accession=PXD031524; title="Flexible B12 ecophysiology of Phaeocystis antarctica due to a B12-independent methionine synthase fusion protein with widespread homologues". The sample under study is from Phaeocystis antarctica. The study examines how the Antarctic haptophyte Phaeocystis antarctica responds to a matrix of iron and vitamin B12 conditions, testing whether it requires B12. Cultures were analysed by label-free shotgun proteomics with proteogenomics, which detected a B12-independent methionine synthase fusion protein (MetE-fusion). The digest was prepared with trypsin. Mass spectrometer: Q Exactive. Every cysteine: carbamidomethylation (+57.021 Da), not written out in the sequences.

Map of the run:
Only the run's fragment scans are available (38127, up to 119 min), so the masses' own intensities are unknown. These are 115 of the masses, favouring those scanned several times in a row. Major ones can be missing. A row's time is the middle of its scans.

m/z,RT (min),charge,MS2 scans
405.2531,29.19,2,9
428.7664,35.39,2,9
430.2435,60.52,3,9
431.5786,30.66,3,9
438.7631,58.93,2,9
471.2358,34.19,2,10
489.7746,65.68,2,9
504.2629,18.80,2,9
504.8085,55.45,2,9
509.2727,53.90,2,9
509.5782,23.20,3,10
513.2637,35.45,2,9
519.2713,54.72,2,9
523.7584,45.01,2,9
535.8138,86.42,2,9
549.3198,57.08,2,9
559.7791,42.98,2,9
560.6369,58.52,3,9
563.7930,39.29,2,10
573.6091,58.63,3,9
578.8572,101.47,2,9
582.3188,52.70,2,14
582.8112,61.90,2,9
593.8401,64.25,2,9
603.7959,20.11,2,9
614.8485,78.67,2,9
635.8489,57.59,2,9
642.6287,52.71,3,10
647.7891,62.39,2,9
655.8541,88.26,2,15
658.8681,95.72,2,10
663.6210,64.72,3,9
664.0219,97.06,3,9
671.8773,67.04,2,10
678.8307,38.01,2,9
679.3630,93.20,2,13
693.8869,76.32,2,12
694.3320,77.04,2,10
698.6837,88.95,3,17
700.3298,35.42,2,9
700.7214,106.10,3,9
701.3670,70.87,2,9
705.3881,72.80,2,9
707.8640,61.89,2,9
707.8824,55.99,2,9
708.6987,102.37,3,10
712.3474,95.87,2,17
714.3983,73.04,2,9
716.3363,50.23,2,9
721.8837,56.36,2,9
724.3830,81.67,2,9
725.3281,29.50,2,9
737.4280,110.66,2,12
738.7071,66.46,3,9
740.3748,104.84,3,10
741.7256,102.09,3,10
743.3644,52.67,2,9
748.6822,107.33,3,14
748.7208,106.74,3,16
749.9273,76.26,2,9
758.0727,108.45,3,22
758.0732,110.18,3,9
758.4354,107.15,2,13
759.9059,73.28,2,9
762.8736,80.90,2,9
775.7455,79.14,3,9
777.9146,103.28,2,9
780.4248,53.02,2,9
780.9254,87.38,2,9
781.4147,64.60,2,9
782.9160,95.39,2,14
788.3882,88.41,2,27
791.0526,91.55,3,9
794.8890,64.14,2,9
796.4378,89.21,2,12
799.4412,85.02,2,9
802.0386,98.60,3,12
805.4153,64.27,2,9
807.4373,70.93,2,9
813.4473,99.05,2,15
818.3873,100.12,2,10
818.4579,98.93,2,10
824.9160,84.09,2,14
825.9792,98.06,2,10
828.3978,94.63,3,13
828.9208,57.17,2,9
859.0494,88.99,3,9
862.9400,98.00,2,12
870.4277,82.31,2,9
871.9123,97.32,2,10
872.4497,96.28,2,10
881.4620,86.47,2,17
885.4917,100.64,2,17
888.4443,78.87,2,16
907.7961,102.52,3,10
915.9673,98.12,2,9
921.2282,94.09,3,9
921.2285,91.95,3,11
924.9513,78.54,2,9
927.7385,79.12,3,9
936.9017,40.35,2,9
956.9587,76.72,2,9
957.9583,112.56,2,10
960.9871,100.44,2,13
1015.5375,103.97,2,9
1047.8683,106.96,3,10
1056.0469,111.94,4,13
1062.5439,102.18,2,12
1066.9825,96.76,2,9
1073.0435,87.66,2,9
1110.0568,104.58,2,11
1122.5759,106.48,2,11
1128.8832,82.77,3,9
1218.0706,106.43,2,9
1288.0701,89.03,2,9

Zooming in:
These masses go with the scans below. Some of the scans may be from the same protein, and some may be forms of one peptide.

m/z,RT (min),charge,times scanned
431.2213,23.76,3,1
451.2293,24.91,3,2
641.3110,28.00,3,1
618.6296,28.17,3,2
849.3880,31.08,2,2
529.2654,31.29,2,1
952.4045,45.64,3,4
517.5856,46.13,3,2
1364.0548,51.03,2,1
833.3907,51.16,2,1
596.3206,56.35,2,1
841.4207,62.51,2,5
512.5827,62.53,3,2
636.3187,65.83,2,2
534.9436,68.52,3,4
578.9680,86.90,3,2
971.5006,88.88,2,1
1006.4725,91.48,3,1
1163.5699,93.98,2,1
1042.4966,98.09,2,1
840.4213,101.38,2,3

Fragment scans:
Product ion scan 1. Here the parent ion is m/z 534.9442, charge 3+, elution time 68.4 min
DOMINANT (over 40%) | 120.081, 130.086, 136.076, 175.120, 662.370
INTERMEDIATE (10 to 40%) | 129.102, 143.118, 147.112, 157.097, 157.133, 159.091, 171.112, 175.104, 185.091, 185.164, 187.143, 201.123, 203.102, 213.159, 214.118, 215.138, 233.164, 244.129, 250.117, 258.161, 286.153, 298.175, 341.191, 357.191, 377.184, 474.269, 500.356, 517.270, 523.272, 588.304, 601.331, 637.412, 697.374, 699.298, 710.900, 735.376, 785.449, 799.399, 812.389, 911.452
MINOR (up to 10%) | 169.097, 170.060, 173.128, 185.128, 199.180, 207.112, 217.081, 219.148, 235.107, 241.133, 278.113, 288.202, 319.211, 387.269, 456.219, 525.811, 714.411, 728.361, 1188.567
Assigned peaks: y1 +K 147.112, y3 +HG 341.191, y4 +D 456.219, y6 +NE 699.298, y7 +L 812.389, y8 +V 911.452, y10 +NY 1188.567, b2 +TT 203.102, y1-H2O 129.102, y1-NH3 130.086, b2-H2O 185.091, b3-H2O 298.175, a2 175.104, int VNY 377.184, Y immonium 136.076
Rank 1: TTLVNYVLNEDHGK [99%]
Protein: CobW/HypB/UreG nucleotide-binding domain-containing protein (PANT1444_LOCUS3767, A0A7S0HD81)

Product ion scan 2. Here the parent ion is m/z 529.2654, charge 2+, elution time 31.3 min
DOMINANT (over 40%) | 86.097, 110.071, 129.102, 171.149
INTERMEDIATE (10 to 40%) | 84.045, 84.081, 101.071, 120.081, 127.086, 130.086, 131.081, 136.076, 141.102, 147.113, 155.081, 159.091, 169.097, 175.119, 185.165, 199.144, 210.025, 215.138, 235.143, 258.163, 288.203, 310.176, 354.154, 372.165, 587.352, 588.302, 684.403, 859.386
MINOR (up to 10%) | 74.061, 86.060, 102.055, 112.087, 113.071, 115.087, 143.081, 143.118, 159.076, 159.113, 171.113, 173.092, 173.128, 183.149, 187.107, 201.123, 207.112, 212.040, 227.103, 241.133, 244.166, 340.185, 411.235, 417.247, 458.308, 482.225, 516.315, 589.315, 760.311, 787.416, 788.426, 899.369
Assigned peaks: y1 +K 147.113, y2 +Y 310.176, y4 +GD 482.225, y6 +YD 760.311, y7 +V 859.386, b2 +VV 199.144, y1-H2O 129.102, y1-NH3 130.086, a2 171.149, K-NH3 immonium 84.081, Y immonium 136.076
Rank 1: VVVYDGDYK [99%]
Protein: ABC transporter domain-containing protein (PANT1444_LOCUS16223, A0A7S0F1X2)

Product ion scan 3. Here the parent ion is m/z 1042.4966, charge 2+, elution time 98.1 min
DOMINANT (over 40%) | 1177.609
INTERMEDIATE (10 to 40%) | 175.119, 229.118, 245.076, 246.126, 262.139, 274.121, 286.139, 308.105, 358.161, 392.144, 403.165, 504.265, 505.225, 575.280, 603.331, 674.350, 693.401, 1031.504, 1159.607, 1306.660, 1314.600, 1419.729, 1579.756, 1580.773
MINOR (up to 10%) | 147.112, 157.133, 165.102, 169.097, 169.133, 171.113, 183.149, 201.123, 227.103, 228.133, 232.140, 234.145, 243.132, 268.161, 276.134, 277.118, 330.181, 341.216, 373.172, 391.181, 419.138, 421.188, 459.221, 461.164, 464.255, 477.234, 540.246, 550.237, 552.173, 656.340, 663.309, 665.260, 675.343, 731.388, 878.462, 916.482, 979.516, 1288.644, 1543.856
Assigned peaks: y1 +K 147.112, y2 +D 262.139, y3 +E 391.181, y4 +L 504.265, y5 +V 603.331, y6 +Q 731.388, y7 +F 878.462, y8 +T 979.516, y10 +PT 1177.609, y11 +E 1306.660, y12 +L 1419.729, y13 +C 1579.756, b2 +ID 229.118, b3 +E 358.161, b4 +F 505.225, b5 +C 665.260, y3-H2O 373.172, y10-H2O 1159.607, y11-H2O 1288.644, a2 201.123, a4 477.234, int EP 227.103, int QV 228.133, int LE 243.132, int DE 245.076, int CL-CO 246.126, int CL 274.121, int FQ 276.134, int EF 277.118, int FC 308.105, int QVL 341.216, int DEF 392.144, int CLE 403.165, int FCL 421.188, int DEFC 552.173, int PTTFQ 575.280, int PTTFQV 674.350
Rank 1: IDEFCLEPTTFQVLEDK [99%]
Protein: Uncharacterized protein (PANT1444_LOCUS10839, A0A7S0EMT2)

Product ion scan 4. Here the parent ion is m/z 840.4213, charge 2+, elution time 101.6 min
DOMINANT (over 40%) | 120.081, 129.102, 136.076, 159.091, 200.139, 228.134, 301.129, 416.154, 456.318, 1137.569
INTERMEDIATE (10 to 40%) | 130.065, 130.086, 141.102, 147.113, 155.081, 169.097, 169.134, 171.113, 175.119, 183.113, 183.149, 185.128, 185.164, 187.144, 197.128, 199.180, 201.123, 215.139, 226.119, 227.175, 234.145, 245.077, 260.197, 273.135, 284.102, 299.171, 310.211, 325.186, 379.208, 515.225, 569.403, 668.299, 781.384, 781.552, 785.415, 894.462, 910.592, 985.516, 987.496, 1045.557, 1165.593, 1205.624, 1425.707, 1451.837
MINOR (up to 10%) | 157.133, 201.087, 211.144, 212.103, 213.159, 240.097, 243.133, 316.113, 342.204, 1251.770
Assigned peaks: y1 +K 147.113, y2 +S 234.145, b2 +NW 301.129, b3 +D 416.154, b4 +V 515.225, y1-H2O 129.102, y1-NH3 130.086, b2-NH3 284.102, a2 273.135, W immonium 159.091
Rank 1: NWDVLNETITM(ox)LSK [90%]
Protein: PCI domain-containing protein (PANT1444_LOCUS13796, A0A7S0EX62)

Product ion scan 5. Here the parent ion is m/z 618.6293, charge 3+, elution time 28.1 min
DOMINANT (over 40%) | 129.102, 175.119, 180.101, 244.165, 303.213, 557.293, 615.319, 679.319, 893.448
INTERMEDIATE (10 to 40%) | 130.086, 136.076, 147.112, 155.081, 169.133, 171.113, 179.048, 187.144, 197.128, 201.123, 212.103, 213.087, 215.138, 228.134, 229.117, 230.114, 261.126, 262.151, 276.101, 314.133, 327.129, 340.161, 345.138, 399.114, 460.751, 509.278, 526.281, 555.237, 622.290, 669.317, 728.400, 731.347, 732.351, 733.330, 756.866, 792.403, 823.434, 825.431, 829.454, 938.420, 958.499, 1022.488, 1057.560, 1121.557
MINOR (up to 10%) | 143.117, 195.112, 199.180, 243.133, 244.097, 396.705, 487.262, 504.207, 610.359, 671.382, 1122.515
Assigned peaks: y1 +R 175.119, y2 +K 303.213, y5 +GM(ox)D 622.290, y6 +G 679.319, y6++ 340.161, y7 +L 792.403, y7++ 396.705, y8 +T 893.448, y9 +E 1022.488, y10 +V 1121.557, b2 +IM(ox) 261.126, b4 +QD 504.207, y6-CH4SO 615.319, y7-CH4SO 728.400, y8-CH4SO 829.454, y10-CH4SO 1057.560, b2-CH4SO 197.128, b6-CH4SO 669.317, int LGG 228.134, int QDT-H2O 327.129, int QDT 345.138
Rank 1: IM(ox)QDTQVETLGGM(ox)DKR [99%]
Protein: PCI domain-containing protein (PANT1444_LOCUS13796, A0A7S0EX62)

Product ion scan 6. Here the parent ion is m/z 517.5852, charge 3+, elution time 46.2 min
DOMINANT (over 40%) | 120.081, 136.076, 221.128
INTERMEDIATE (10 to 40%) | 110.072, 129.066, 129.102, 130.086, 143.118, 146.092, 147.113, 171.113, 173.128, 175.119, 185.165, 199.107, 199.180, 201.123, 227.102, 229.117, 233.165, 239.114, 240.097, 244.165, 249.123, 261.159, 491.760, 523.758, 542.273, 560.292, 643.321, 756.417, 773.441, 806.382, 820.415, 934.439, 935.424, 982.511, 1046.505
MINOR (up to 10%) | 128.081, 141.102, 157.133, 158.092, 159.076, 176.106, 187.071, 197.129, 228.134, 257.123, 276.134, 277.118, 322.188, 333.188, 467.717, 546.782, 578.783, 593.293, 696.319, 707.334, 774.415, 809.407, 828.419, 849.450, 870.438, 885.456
Assigned peaks: y1 +R 175.119, y2 +F 322.188, y4 +TH 560.292, y5 +M(ox) 707.334, y6 +I 820.415, y8 +PE 1046.505, y8++ 523.758, b2 +TF 249.123, y1-NH3 158.092, y6-CH4SO 756.417, y7-CH4SO 885.456, y8-CH4SO 982.511, y8-CH4SO++ 491.760, y9-H2O++ 578.783, a2 221.128, H immonium 110.072, F immonium 120.081
Rank 1: TFQQPEIM(ox)THFR [99%]
Protein: CobW/HypB/UreG nucleotide-binding domain-containing protein (PANT1444_LOCUS3767, A0A7S0HD81)

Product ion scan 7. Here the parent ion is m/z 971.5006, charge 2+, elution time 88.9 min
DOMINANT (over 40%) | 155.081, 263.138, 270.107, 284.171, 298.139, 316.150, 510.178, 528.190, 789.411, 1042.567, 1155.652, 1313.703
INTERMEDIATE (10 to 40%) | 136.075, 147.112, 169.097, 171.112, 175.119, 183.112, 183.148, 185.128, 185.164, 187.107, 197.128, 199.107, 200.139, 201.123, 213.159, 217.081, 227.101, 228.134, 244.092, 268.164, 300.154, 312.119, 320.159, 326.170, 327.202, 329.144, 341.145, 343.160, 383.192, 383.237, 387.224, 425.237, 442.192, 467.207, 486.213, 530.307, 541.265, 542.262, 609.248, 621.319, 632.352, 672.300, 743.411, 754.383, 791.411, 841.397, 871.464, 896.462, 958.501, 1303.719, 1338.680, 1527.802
Assigned peaks: y1 +K 147.112, y2 +H 284.171, y3 +V 383.237, y4 +F 530.307, y7 +GGV 743.411, y10 +GEI 1042.567, y11 +L 1155.652, b2 +VT 201.123, b3 +D 316.150, b2-H2O 183.112, b3-H2O 298.139, int IGG 228.134, int ELG 300.154, int IGGV 327.202, int DVN 329.144, int VNE 343.160
Rank 1: VTDVNEELGEIGGVFVHK [99%]
Protein: Uncharacterized protein (PANT1444_LOCUS10839, A0A7S0EMT2)

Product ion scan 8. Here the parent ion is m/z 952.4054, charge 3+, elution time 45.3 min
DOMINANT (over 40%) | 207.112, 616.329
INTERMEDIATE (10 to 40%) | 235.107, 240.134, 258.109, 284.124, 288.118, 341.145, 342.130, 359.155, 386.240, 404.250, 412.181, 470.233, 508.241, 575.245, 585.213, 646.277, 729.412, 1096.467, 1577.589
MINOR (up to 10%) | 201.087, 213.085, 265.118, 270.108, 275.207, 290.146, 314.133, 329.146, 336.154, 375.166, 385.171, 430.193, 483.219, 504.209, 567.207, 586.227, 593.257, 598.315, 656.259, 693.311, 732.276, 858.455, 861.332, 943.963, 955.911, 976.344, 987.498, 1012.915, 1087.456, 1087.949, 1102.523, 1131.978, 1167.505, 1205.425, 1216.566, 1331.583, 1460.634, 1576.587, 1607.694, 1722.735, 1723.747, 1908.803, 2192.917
Assigned peaks: y2 +KK 275.207, y3 +E 404.250, y5 +PD 616.329, y6 +I 729.412, y7 +E 858.455, y8 +E 987.498, y9 +D 1102.523, y10 +N 1216.566, y11 +D 1331.583, y12 +E 1460.634, y13 +F 1607.694, y14 +D 1722.735, y16 +GE 1908.803, y19++ +PAD 1096.467, y20++ +A 1131.978, y21++ +A 1167.505, b2 +AY 235.107, b3 +T 336.154, b6 +GEA 593.257, y3-H2O 386.240, y5-H2O 598.315, y19-H2O++ 1087.456, y19-NH3++ 1087.949, b4-H2O 375.166, b5-H2O 504.209, b6-H2O 575.245, b7-H2O 646.277, a2 207.112, int EA 201.087, int PD 213.085, int AAP 240.134, int GEA 258.109, int YT 265.118, int TGE-H2O 270.108, int PAD 284.124, int TGE 288.118, int GEAA 329.146, int PADG 341.145, int PDE 342.130, int TGEA 359.155, int PADGED 585.213, y14 13C 1723.747
Rank 1: AYTGEAAPADGEDFEDNDEEIPDEKK [99%]
Protein: CobW/HypB/UreG nucleotide-binding domain-containing protein (PANT1444_LOCUS3767, A0A7S0HD81)

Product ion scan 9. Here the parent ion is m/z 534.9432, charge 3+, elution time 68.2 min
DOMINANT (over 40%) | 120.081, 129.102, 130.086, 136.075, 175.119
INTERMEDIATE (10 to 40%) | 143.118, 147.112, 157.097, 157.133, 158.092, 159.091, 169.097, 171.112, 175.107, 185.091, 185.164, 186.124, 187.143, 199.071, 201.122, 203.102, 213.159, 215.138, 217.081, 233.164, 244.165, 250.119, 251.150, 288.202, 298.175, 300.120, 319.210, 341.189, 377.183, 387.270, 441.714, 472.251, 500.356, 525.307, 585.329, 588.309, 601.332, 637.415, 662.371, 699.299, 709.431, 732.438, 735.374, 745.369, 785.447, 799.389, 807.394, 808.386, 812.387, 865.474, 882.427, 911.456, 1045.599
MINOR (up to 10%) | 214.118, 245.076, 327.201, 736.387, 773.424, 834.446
Same precursor as scan 1 and at about the same time. The peaks in common include that scan's b2, y1, y3, y6, y7 and y8.
Assigned peaks: y1 +K 147.112, y3 +HG 341.189, y6 +NED 699.299, y7 +L 812.387, y8 +V 911.456, b2 +TT 203.102, y1-H2O 129.102, y1-NH3 130.086, y2-H2O 186.124, b2-H2O 185.091, b3-H2O 298.175, b7-H2O 773.424, a2 175.107, int LVN 327.201, int VNY 377.183, Y immonium 136.075
Rank 1: TTLVNYVLNEDHGK [90%]
Protein: CobW/HypB/UreG nucleotide-binding domain-containing protein (PANT1444_LOCUS3767, A0A7S0HD81)

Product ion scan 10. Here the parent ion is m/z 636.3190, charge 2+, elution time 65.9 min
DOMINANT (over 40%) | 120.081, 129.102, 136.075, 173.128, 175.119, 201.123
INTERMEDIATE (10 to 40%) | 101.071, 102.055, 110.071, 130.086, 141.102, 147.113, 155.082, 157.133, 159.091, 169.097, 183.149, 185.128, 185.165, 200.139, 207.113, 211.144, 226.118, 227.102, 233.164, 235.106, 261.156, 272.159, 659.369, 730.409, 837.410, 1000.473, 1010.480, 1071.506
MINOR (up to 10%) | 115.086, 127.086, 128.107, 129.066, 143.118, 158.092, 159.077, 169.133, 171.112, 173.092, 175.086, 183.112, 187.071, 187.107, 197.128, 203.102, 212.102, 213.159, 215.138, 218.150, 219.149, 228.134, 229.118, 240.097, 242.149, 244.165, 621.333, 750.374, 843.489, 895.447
Assigned peaks: y1 +R 175.119, y5 621.333, y6 +E 750.374, y7 +S 837.410, y8 +Y 1000.473, y9 +A 1071.506, b2 +SI 201.123, b3 +A 272.159, y1-NH3 158.092, b2-H2O 183.112, a2 173.128, a3 244.165, int IA-CO 157.133, int AD-CO 159.077, int IA 185.128, int AD 187.071, int AY-CO 207.113, int AY 235.106, E immonium 102.055, F immonium 120.081, Y immonium 136.075
Rank 1: SIAYSEFLADR [99%]
Protein: Uncharacterized protein (PANT1444_LOCUS1965, A0A7S0H7G4)

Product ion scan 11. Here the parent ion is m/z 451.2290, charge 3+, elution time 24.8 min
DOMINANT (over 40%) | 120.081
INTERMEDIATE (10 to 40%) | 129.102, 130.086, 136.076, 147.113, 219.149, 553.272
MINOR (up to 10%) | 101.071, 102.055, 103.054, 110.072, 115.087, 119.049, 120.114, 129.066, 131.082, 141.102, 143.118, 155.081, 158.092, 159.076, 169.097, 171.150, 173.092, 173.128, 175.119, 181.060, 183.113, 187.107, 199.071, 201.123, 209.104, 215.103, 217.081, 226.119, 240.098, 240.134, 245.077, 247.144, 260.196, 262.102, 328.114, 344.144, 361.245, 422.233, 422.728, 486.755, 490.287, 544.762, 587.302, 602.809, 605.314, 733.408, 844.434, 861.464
Assigned peaks: y1 +K 147.113, y2 +L 260.196, y3 +T 361.245, y4 +E 490.287, y5 +D 605.314, y6 +K 733.408, y7 +Q 861.464, y9++ +DE 553.272, y10++ +V 602.809, b2 +FV 247.144, y1-H2O 129.102, y1-NH3 130.086, y5-H2O 587.302, y7-NH3 844.434, y7-H2O++ 422.233, y7-NH3++ 422.728, y8-H2O++ 486.755, y9-NH3++ 544.762, a2 219.149, int VD-CO 187.107, int VD 215.103, int DE-CO 217.081, int DE 245.077, int VDE 344.144, Q immonium 101.071, E immonium 102.055, F immonium 120.081
Rank 1: FVDEQKDETLK [99%]
Protein: PCI domain-containing protein (PANT1444_LOCUS13796, A0A7S0EX62)

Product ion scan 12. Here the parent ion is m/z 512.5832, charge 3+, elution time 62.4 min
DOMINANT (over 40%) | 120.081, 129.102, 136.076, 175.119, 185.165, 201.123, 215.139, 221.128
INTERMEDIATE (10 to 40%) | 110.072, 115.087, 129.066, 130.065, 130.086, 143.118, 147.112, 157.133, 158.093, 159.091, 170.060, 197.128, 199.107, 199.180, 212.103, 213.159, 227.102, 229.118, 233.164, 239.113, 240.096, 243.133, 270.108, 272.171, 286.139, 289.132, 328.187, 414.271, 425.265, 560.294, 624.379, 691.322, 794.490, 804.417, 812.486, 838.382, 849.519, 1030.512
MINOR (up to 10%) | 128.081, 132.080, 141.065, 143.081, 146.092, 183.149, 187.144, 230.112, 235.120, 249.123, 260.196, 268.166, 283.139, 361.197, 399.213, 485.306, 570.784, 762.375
Assigned peaks: y1 +R 175.119, y4 +THF 560.294, y6 +IM 804.417, y8 +PE 1030.512, b2 +TF 249.123, y1-NH3 158.093, a2 221.128, H immonium 110.072, F immonium 120.081
Rank 1: TFQQ(deam)PEIMTHFR [30%] / TFQ(deam)QPEIMTHFR [30%] / TFQQPEIMTHFR selected as M+1 [5%]
Protein: CobW/HypB/UreG nucleotide-binding domain-containing protein (PANT1444_LOCUS3767, A0A7S0HD81), if the peptide is right

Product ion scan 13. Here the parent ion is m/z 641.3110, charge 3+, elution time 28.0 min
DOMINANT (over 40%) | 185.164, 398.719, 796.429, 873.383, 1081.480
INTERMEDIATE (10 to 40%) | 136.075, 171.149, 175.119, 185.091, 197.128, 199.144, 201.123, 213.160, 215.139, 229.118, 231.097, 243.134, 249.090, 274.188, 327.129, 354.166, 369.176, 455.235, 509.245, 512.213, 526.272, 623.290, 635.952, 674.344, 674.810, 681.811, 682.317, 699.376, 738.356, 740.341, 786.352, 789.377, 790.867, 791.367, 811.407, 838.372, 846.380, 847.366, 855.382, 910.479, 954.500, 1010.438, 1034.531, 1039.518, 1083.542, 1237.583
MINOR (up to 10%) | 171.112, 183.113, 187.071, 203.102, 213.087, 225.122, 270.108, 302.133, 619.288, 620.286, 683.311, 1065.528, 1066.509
Assigned peaks: y1 +R 175.119, y4 +GNY 509.245, y5 +N 623.290, y6 +Y 786.352, y7 +S 873.383, y8 +H 1010.438, y9 +A 1081.480, y11 +GV 1237.583, y11++ 619.288, y12++ +Q 683.311, y13++ +N 740.341, y14++ +T 790.867, y15++ +E 855.382, b2 +IV 213.160, y12-NH3++ 674.810, y15-H2O++ 846.380, a2 185.164, Y immonium 136.075, y14++ 13C 791.367
Rank 1: IVETNQGVAHSYNGNYR [99%]
Protein: ABC transporter domain-containing protein (PANT1444_LOCUS16223, A0A7S0F1X2)

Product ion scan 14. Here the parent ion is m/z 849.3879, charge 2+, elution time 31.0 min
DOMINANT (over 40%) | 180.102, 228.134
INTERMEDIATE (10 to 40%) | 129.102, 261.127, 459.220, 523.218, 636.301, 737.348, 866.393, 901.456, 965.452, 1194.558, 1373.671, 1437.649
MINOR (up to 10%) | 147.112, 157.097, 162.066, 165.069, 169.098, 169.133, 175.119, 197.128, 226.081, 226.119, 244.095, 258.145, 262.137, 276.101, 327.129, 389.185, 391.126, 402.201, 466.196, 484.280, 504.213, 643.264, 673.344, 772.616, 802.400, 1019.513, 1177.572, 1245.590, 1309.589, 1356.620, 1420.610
Relative to scan 5, this peptide measures about 156.10 Da lighter. Shared peaks include scan 5's b2 and b4. Moved by the same mass: scan 5's y2 to 147.112 (y1 here), y5 to 466.196 (y4 here), y6 to 523.218 (y5 here), y7 to 636.301 (y6 here), y8 to 737.348 (y7 here).
Assigned peaks: y1 +K 147.112, y2 +D 262.137, y4 +GM(ox) 466.196, y5 +G 523.218, y6 +L 636.301, y7 +T 737.348, y8 +E 866.393, y9 +V 965.452, y11 +TQ 1194.558, y12 +D 1309.589, y13 +Q 1437.649, b2 +IM(ox) 261.127, b3 +Q 389.185, b4 +D 504.213, y1-H2O 129.102, y4-CH4SO 402.201, y5-CH4SO 459.220, y9-CH4SO 901.456, y12-CH4SO 1245.590, y13-NH3 1420.610, b2-CH4SO 197.128, int QV 228.134, int M(ox)Q 276.101, int M(ox)QD 391.126
Rank 1: IM(ox)QDTQVETLGGM(ox)DK [99%]
Protein: PCI domain-containing protein (PANT1444_LOCUS13796, A0A7S0EX62)

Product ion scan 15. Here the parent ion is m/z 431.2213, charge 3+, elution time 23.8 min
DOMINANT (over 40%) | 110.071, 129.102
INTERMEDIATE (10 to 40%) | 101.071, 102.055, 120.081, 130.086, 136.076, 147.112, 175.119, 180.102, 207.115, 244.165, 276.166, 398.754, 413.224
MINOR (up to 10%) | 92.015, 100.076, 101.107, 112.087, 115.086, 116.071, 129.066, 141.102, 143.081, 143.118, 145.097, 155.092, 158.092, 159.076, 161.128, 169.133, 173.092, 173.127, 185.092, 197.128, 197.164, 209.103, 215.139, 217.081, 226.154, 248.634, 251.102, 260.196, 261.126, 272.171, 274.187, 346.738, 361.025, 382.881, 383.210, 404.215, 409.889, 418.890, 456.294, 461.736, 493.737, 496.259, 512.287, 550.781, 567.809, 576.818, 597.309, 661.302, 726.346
Assigned peaks: y1 +R 175.119, y2 +T 276.166, y3 +H 413.224, y3++ 207.115, y5 +TM(ox) 661.302, y1-NH3 158.092, y4-CH4SO 496.259, y5-CH4SO 597.309, y6-CH4SO 726.346, a1 101.107, parent-CH4SO+++ 409.889, E immonium 102.055, H immonium 110.071, R-NH3 immonium 112.087
Rank 1: KLM(ox)LETM(ox)HTR [90%]
Protein: PCI domain-containing protein (PANT1444_LOCUS13796, A0A7S0EX62)

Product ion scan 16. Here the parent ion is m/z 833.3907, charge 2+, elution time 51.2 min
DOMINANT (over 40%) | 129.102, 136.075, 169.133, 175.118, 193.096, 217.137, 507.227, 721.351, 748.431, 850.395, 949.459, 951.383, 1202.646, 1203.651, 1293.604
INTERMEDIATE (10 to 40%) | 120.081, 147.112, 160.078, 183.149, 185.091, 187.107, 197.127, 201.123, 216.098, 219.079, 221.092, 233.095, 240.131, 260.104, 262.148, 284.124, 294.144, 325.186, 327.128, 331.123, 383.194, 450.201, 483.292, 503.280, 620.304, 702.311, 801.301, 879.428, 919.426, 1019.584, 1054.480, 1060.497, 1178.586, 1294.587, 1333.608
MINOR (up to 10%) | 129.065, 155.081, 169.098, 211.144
Assigned peaks: y1 +K 147.112, y4 +GMD 450.201, y5 +G 507.227, y6 +L 620.304, y7 +T 721.351, y8 +E 850.395, y9 +V 949.459, y11 +TQ 1178.586, y12 +D 1293.604, y1-H2O 129.102, y10-NH3 1060.497, a2 217.137
Rank 1: IMQDTQVETLGGMDK [99%]
Protein: PCI domain-containing protein (PANT1444_LOCUS13796, A0A7S0EX62)

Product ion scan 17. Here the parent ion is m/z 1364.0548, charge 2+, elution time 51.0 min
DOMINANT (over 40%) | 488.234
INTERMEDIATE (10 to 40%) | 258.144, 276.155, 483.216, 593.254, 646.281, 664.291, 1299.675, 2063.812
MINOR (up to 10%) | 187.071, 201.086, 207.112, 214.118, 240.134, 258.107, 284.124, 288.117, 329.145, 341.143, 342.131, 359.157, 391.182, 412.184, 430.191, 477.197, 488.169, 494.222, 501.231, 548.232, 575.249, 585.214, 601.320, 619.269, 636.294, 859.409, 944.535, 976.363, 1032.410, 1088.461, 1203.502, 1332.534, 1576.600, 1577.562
Against scan 8, this peptide measures about 128.10 Da lighter. Recurring here: that scan's b6. Moved by the same mass: scan 8's y3 to 276.155 (y2 here), y5 to 488.234 (y4 here), y6 to 601.320 (y5 here), y8 to 859.409 (y7 here), y10 to 1088.461 (y9 here).
Assigned peaks: y2 +EK 276.155, y3 +D 391.182, y4 +P 488.234, y5 +I 601.320, y7 +EE 859.409, y9 +ND 1088.461, y10 +D 1203.502, y11 +E 1332.534, y18 2063.812, y18++ 1032.410, b6 593.254, b7 +A 664.291, y2-H2O 258.144, b6-H2O 575.249, b7-H2O 646.281, a2 207.112, a7 636.294, int GE 187.071, int EA 201.086, int AAP 240.134, int GEA 258.107, int PAD 284.124, int TGE 288.117, int GEAA 329.145, int PADG 341.143, int PDE 342.131, int TGEA 359.157, int PADGED 585.214
Rank 1: AYTGEAAPADGEDFEDNDEEIPDEK [90%]
Protein: CobW/HypB/UreG nucleotide-binding domain-containing protein (PANT1444_LOCUS3767, A0A7S0HD81)

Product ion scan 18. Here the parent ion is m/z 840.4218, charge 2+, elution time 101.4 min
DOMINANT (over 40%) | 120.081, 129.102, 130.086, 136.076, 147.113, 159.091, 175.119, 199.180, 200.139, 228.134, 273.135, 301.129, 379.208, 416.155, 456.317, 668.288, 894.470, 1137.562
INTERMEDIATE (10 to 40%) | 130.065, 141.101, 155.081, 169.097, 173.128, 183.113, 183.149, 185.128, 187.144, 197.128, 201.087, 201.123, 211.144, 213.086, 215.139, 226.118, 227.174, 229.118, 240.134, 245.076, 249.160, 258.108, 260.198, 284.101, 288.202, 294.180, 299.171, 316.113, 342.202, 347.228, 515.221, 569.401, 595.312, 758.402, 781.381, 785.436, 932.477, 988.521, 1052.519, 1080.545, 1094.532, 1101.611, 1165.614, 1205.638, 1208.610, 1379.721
The same precursor as scan 4 and at about the same time. Shared peaks include that scan's b2, b3, b4 and y1.
Assigned peaks: y1 +K 147.113, y3 +LS 347.228, y5 +TM(ox) 595.312, y9 1052.519, y10 +L 1165.614, y12 +DV 1379.721, b2 +NW 301.129, b3 +D 416.155, b4 +V 515.221, y1-H2O 129.102, y1-NH3 130.086, y10-CH4SO 1101.611, b2-NH3 284.101, a2 273.135, W immonium 159.091
Rank 1: NWDVLNETITM(ox)LSK [98%]
Protein: PCI domain-containing protein (PANT1444_LOCUS13796, A0A7S0EX62)

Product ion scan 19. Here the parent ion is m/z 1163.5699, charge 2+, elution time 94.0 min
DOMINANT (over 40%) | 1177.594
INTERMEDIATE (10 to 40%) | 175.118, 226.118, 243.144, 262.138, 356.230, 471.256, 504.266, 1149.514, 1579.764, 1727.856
Against scan 3, the neutral mass is about 242.15 Da heavier. Recurring here: scan 3's y2, y4, y10 and y13. Shifted by that mass: scan 3's b2 to 471.256 (b4 here).
Assigned peaks: y2 +DK 262.138, y4 +LE 504.266, y10 1177.594, y13 +CLE 1579.764, b2 +NK 243.144, b3 +I 356.230, b4 +D 471.256, b9 1149.514, b2-NH3 226.118
Rank 1: NKIDEFCLEPTTFQVLEDK [90%]
Protein: Uncharacterized protein (PANT1444_LOCUS10839, A0A7S0EMT2)

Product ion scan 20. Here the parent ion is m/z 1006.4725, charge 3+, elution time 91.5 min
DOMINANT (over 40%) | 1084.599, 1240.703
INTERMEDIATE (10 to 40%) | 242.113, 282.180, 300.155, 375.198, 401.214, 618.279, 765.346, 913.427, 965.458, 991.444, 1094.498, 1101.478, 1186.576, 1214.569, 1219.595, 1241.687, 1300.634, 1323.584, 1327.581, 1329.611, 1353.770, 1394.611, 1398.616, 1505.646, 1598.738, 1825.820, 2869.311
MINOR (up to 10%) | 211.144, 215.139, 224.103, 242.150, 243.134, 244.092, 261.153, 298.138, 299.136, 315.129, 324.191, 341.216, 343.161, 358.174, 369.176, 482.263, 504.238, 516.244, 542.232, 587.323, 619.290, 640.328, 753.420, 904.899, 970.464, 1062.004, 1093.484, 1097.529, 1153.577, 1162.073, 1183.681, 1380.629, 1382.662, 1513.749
Assigned peaks: -
Rank 1: no confident match

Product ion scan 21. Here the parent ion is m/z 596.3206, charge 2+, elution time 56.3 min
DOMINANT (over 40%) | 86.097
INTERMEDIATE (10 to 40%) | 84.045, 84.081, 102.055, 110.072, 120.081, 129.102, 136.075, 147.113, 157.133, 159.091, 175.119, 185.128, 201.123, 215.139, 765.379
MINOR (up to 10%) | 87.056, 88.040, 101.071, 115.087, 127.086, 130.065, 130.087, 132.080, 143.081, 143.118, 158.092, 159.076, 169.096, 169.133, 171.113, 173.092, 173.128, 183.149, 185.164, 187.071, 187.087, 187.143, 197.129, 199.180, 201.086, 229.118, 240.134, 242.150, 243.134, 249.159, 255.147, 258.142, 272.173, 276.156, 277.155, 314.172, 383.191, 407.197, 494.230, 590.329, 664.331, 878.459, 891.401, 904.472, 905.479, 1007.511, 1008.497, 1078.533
Assigned peaks: y1 +K 147.113, y2 +E 276.156, y3 +M 407.197, y4 +S 494.230, y6 +GL 664.331, y7 +T 765.379, y7++ 383.191, y8 +L 878.459, y9 +E 1007.511, y10 +A 1078.533, b2 +LA 185.128, b3 +E 314.172, y1-H2O 129.102, y1-NH3 130.087, y2-H2O 258.142, a2 157.133, int GL-CO 143.118, int TG 159.076, int GL 171.113, int AE-CO 173.092, int LS-CO 173.128, int LT-CO 187.143, int LT-H2O 197.129, int AE 201.086, int LS 201.123, int LT 215.139, int EL 243.134, E-H2O immonium 84.045, K-NH3 immonium 84.081, L/I immonium 86.097, E immonium 102.055
Rank 1: LAELTGLSMEK [99%]
Protein: PCI domain-containing protein (PANT1444_LOCUS13796, A0A7S0EX62)

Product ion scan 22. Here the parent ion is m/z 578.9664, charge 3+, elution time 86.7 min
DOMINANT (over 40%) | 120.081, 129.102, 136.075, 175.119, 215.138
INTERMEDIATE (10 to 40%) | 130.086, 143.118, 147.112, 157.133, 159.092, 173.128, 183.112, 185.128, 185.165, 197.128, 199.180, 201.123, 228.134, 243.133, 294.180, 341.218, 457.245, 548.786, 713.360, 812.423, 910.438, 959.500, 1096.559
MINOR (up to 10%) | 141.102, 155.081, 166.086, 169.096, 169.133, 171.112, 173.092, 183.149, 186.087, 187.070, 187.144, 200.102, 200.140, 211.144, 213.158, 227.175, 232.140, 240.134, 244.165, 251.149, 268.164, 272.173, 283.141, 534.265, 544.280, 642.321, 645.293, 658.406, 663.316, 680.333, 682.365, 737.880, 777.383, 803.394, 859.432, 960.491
Assigned peaks: y1 +K 147.112, y2 +F 294.180, y3 +Y 457.245, y5 +GQ 642.321, y6 +A 713.360, y7 +V 812.423, y8 +F 959.500, y9 +H 1096.559, y9++ 548.786, y12++ +GPL 682.365, b2 +LE 243.133, y1-H2O 129.102, y1-NH3 130.086, y13-H2O++ 737.880, a2 215.138, int VA-CO 143.118, int GP 155.081, int VA 171.112, int PL-CO 183.149, int GQ 186.087, int EG 187.070, int PL 211.144, int VAG 228.134, int LH 251.149, int GPL 268.164, F immonium 120.081, Y immonium 136.075
Rank 1: LEEGPLHFVAGQYFK [99%]
Protein: Uncharacterized protein (PANT1444_LOCUS16410, A0A7S0F556)

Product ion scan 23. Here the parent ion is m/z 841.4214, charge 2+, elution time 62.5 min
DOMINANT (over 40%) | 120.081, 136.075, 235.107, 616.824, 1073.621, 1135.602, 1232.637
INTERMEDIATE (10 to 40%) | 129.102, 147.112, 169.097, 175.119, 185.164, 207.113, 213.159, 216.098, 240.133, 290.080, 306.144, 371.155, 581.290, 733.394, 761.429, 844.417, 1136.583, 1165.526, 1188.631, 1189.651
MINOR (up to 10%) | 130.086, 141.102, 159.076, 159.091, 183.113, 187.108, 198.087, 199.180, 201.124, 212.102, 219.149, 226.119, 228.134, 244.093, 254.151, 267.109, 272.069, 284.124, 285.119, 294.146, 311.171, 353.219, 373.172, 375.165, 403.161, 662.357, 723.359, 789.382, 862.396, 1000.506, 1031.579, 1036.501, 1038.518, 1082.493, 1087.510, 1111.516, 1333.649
Assigned peaks: y1 +R 175.119, y5 662.357, y6 +A 733.394, y9 +GTF 1038.518, y10 +P 1135.602, y11 +P 1232.637, y11++ 616.824, b2 +QS 216.098, b2-H2O 198.087, b3-H2O 285.119, int GTF 306.144, F immonium 120.081, Y immonium 136.075
Rank 1: QSSFPPGTFAPYQVR [99%]
Protein: CobW/HypB/UreG nucleotide-binding domain-containing protein (PANT1444_LOCUS3767, A0A7S0HD81)

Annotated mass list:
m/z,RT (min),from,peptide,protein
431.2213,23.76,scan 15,KLM(ox)LETM(ox)HTR,PCI domain-containing protein (A0A7S0EX62)
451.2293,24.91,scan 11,FVDEQKDETLK,PCI domain-containing protein (A0A7S0EX62)
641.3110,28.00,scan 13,IVETNQGVAHSYNGNYR,ABC transporter domain-containing protein (A0A7S0F1X2)
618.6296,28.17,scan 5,IM(ox)QDTQVETLGGM(ox)DKR,PCI domain-containing protein (A0A7S0EX62)
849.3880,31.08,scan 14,IM(ox)QDTQVETLGGM(ox)DK,PCI domain-containing protein (A0A7S0EX62)
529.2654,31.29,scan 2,VVVYDGDYK,ABC transporter domain-containing protein (A0A7S0F1X2)
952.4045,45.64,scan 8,AYTGEAAPADGEDFEDNDEEIPDEKK,CobW/HypB/UreG nucleotide-binding domain-containing protein (A0A7S0HD81)
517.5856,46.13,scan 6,TFQQPEIM(ox)THFR,CobW/HypB/UreG nucleotide-binding domain-containing protein (A0A7S0HD81)
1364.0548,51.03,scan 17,AYTGEAAPADGEDFEDNDEEIPDEK,CobW/HypB/UreG nucleotide-binding domain-containing protein (A0A7S0HD81)
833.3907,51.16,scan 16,IMQDTQVETLGGMDK,PCI domain-containing protein (A0A7S0EX62)
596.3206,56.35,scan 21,LAELTGLSMEK,PCI domain-containing protein (A0A7S0EX62)
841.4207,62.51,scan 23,QSSFPPGTFAPYQVR,CobW/HypB/UreG nucleotide-binding domain-containing protein (A0A7S0HD81)
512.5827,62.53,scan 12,TFQQ(deam)PEIMTHFR (only a guess),"CobW/HypB/UreG nucleotide-binding domain-containing protein (A0A7S0HD81), if the peptide is right"
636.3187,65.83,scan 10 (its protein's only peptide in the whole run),SIAYSEFLADR,Uncharacterized protein (A0A7S0H7G4) (rests on one peptide)
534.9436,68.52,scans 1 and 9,TTLVNYVLNEDHGK,CobW/HypB/UreG nucleotide-binding domain-containing protein (A0A7S0HD81)
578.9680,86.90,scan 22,LEEGPLHFVAGQYFK,Uncharacterized protein (A0A7S0F556)
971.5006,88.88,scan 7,VTDVNEELGEIGGVFVHK,Uncharacterized protein (A0A7S0EMT2)
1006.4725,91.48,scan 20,unassigned,-
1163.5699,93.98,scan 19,NKIDEFCLEPTTFQVLEDK,Uncharacterized protein (A0A7S0EMT2)
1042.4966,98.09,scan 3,IDEFCLEPTTFQVLEDK,Uncharacterized protein (A0A7S0EMT2)
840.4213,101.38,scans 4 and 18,NWDVLNETITM(ox)LSK,PCI domain-containing protein (A0A7S0EX62)

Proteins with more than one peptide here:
- Scans 1, 6, 8, 9, 17 and 23: 5 peptides of CobW/HypB/UreG nucleotide-binding domain-containing protein (PANT1444_LOCUS3767, A0A7S0HD81). These scans cover residues 57-71, 90-115, 130-143 and 221-232 of its 267 residues. Scan 12 may belong here too.
- Scans 2 and 13: 2 peptides of ABC transporter domain-containing protein (PANT1444_LOCUS16223, A0A7S0F1X2). These scans cover residues 517-533 and 815-823 of its 892 residues.
- Scans 3, 7 and 19: 3 peptides of Uncharacterized protein (PANT1444_LOCUS10839, A0A7S0EMT2). These scans cover residues 115-133 and 281-298 of its 324 residues.
- Scans 4, 5, 11, 14, 15, 16, 18 and 21: 6 peptides of PCI domain-containing protein (PANT1444_LOCUS13796, A0A7S0EX62). These scans cover residues 104-117, 136-146, 190-205, 365-374 and 395-405 of its 473 residues.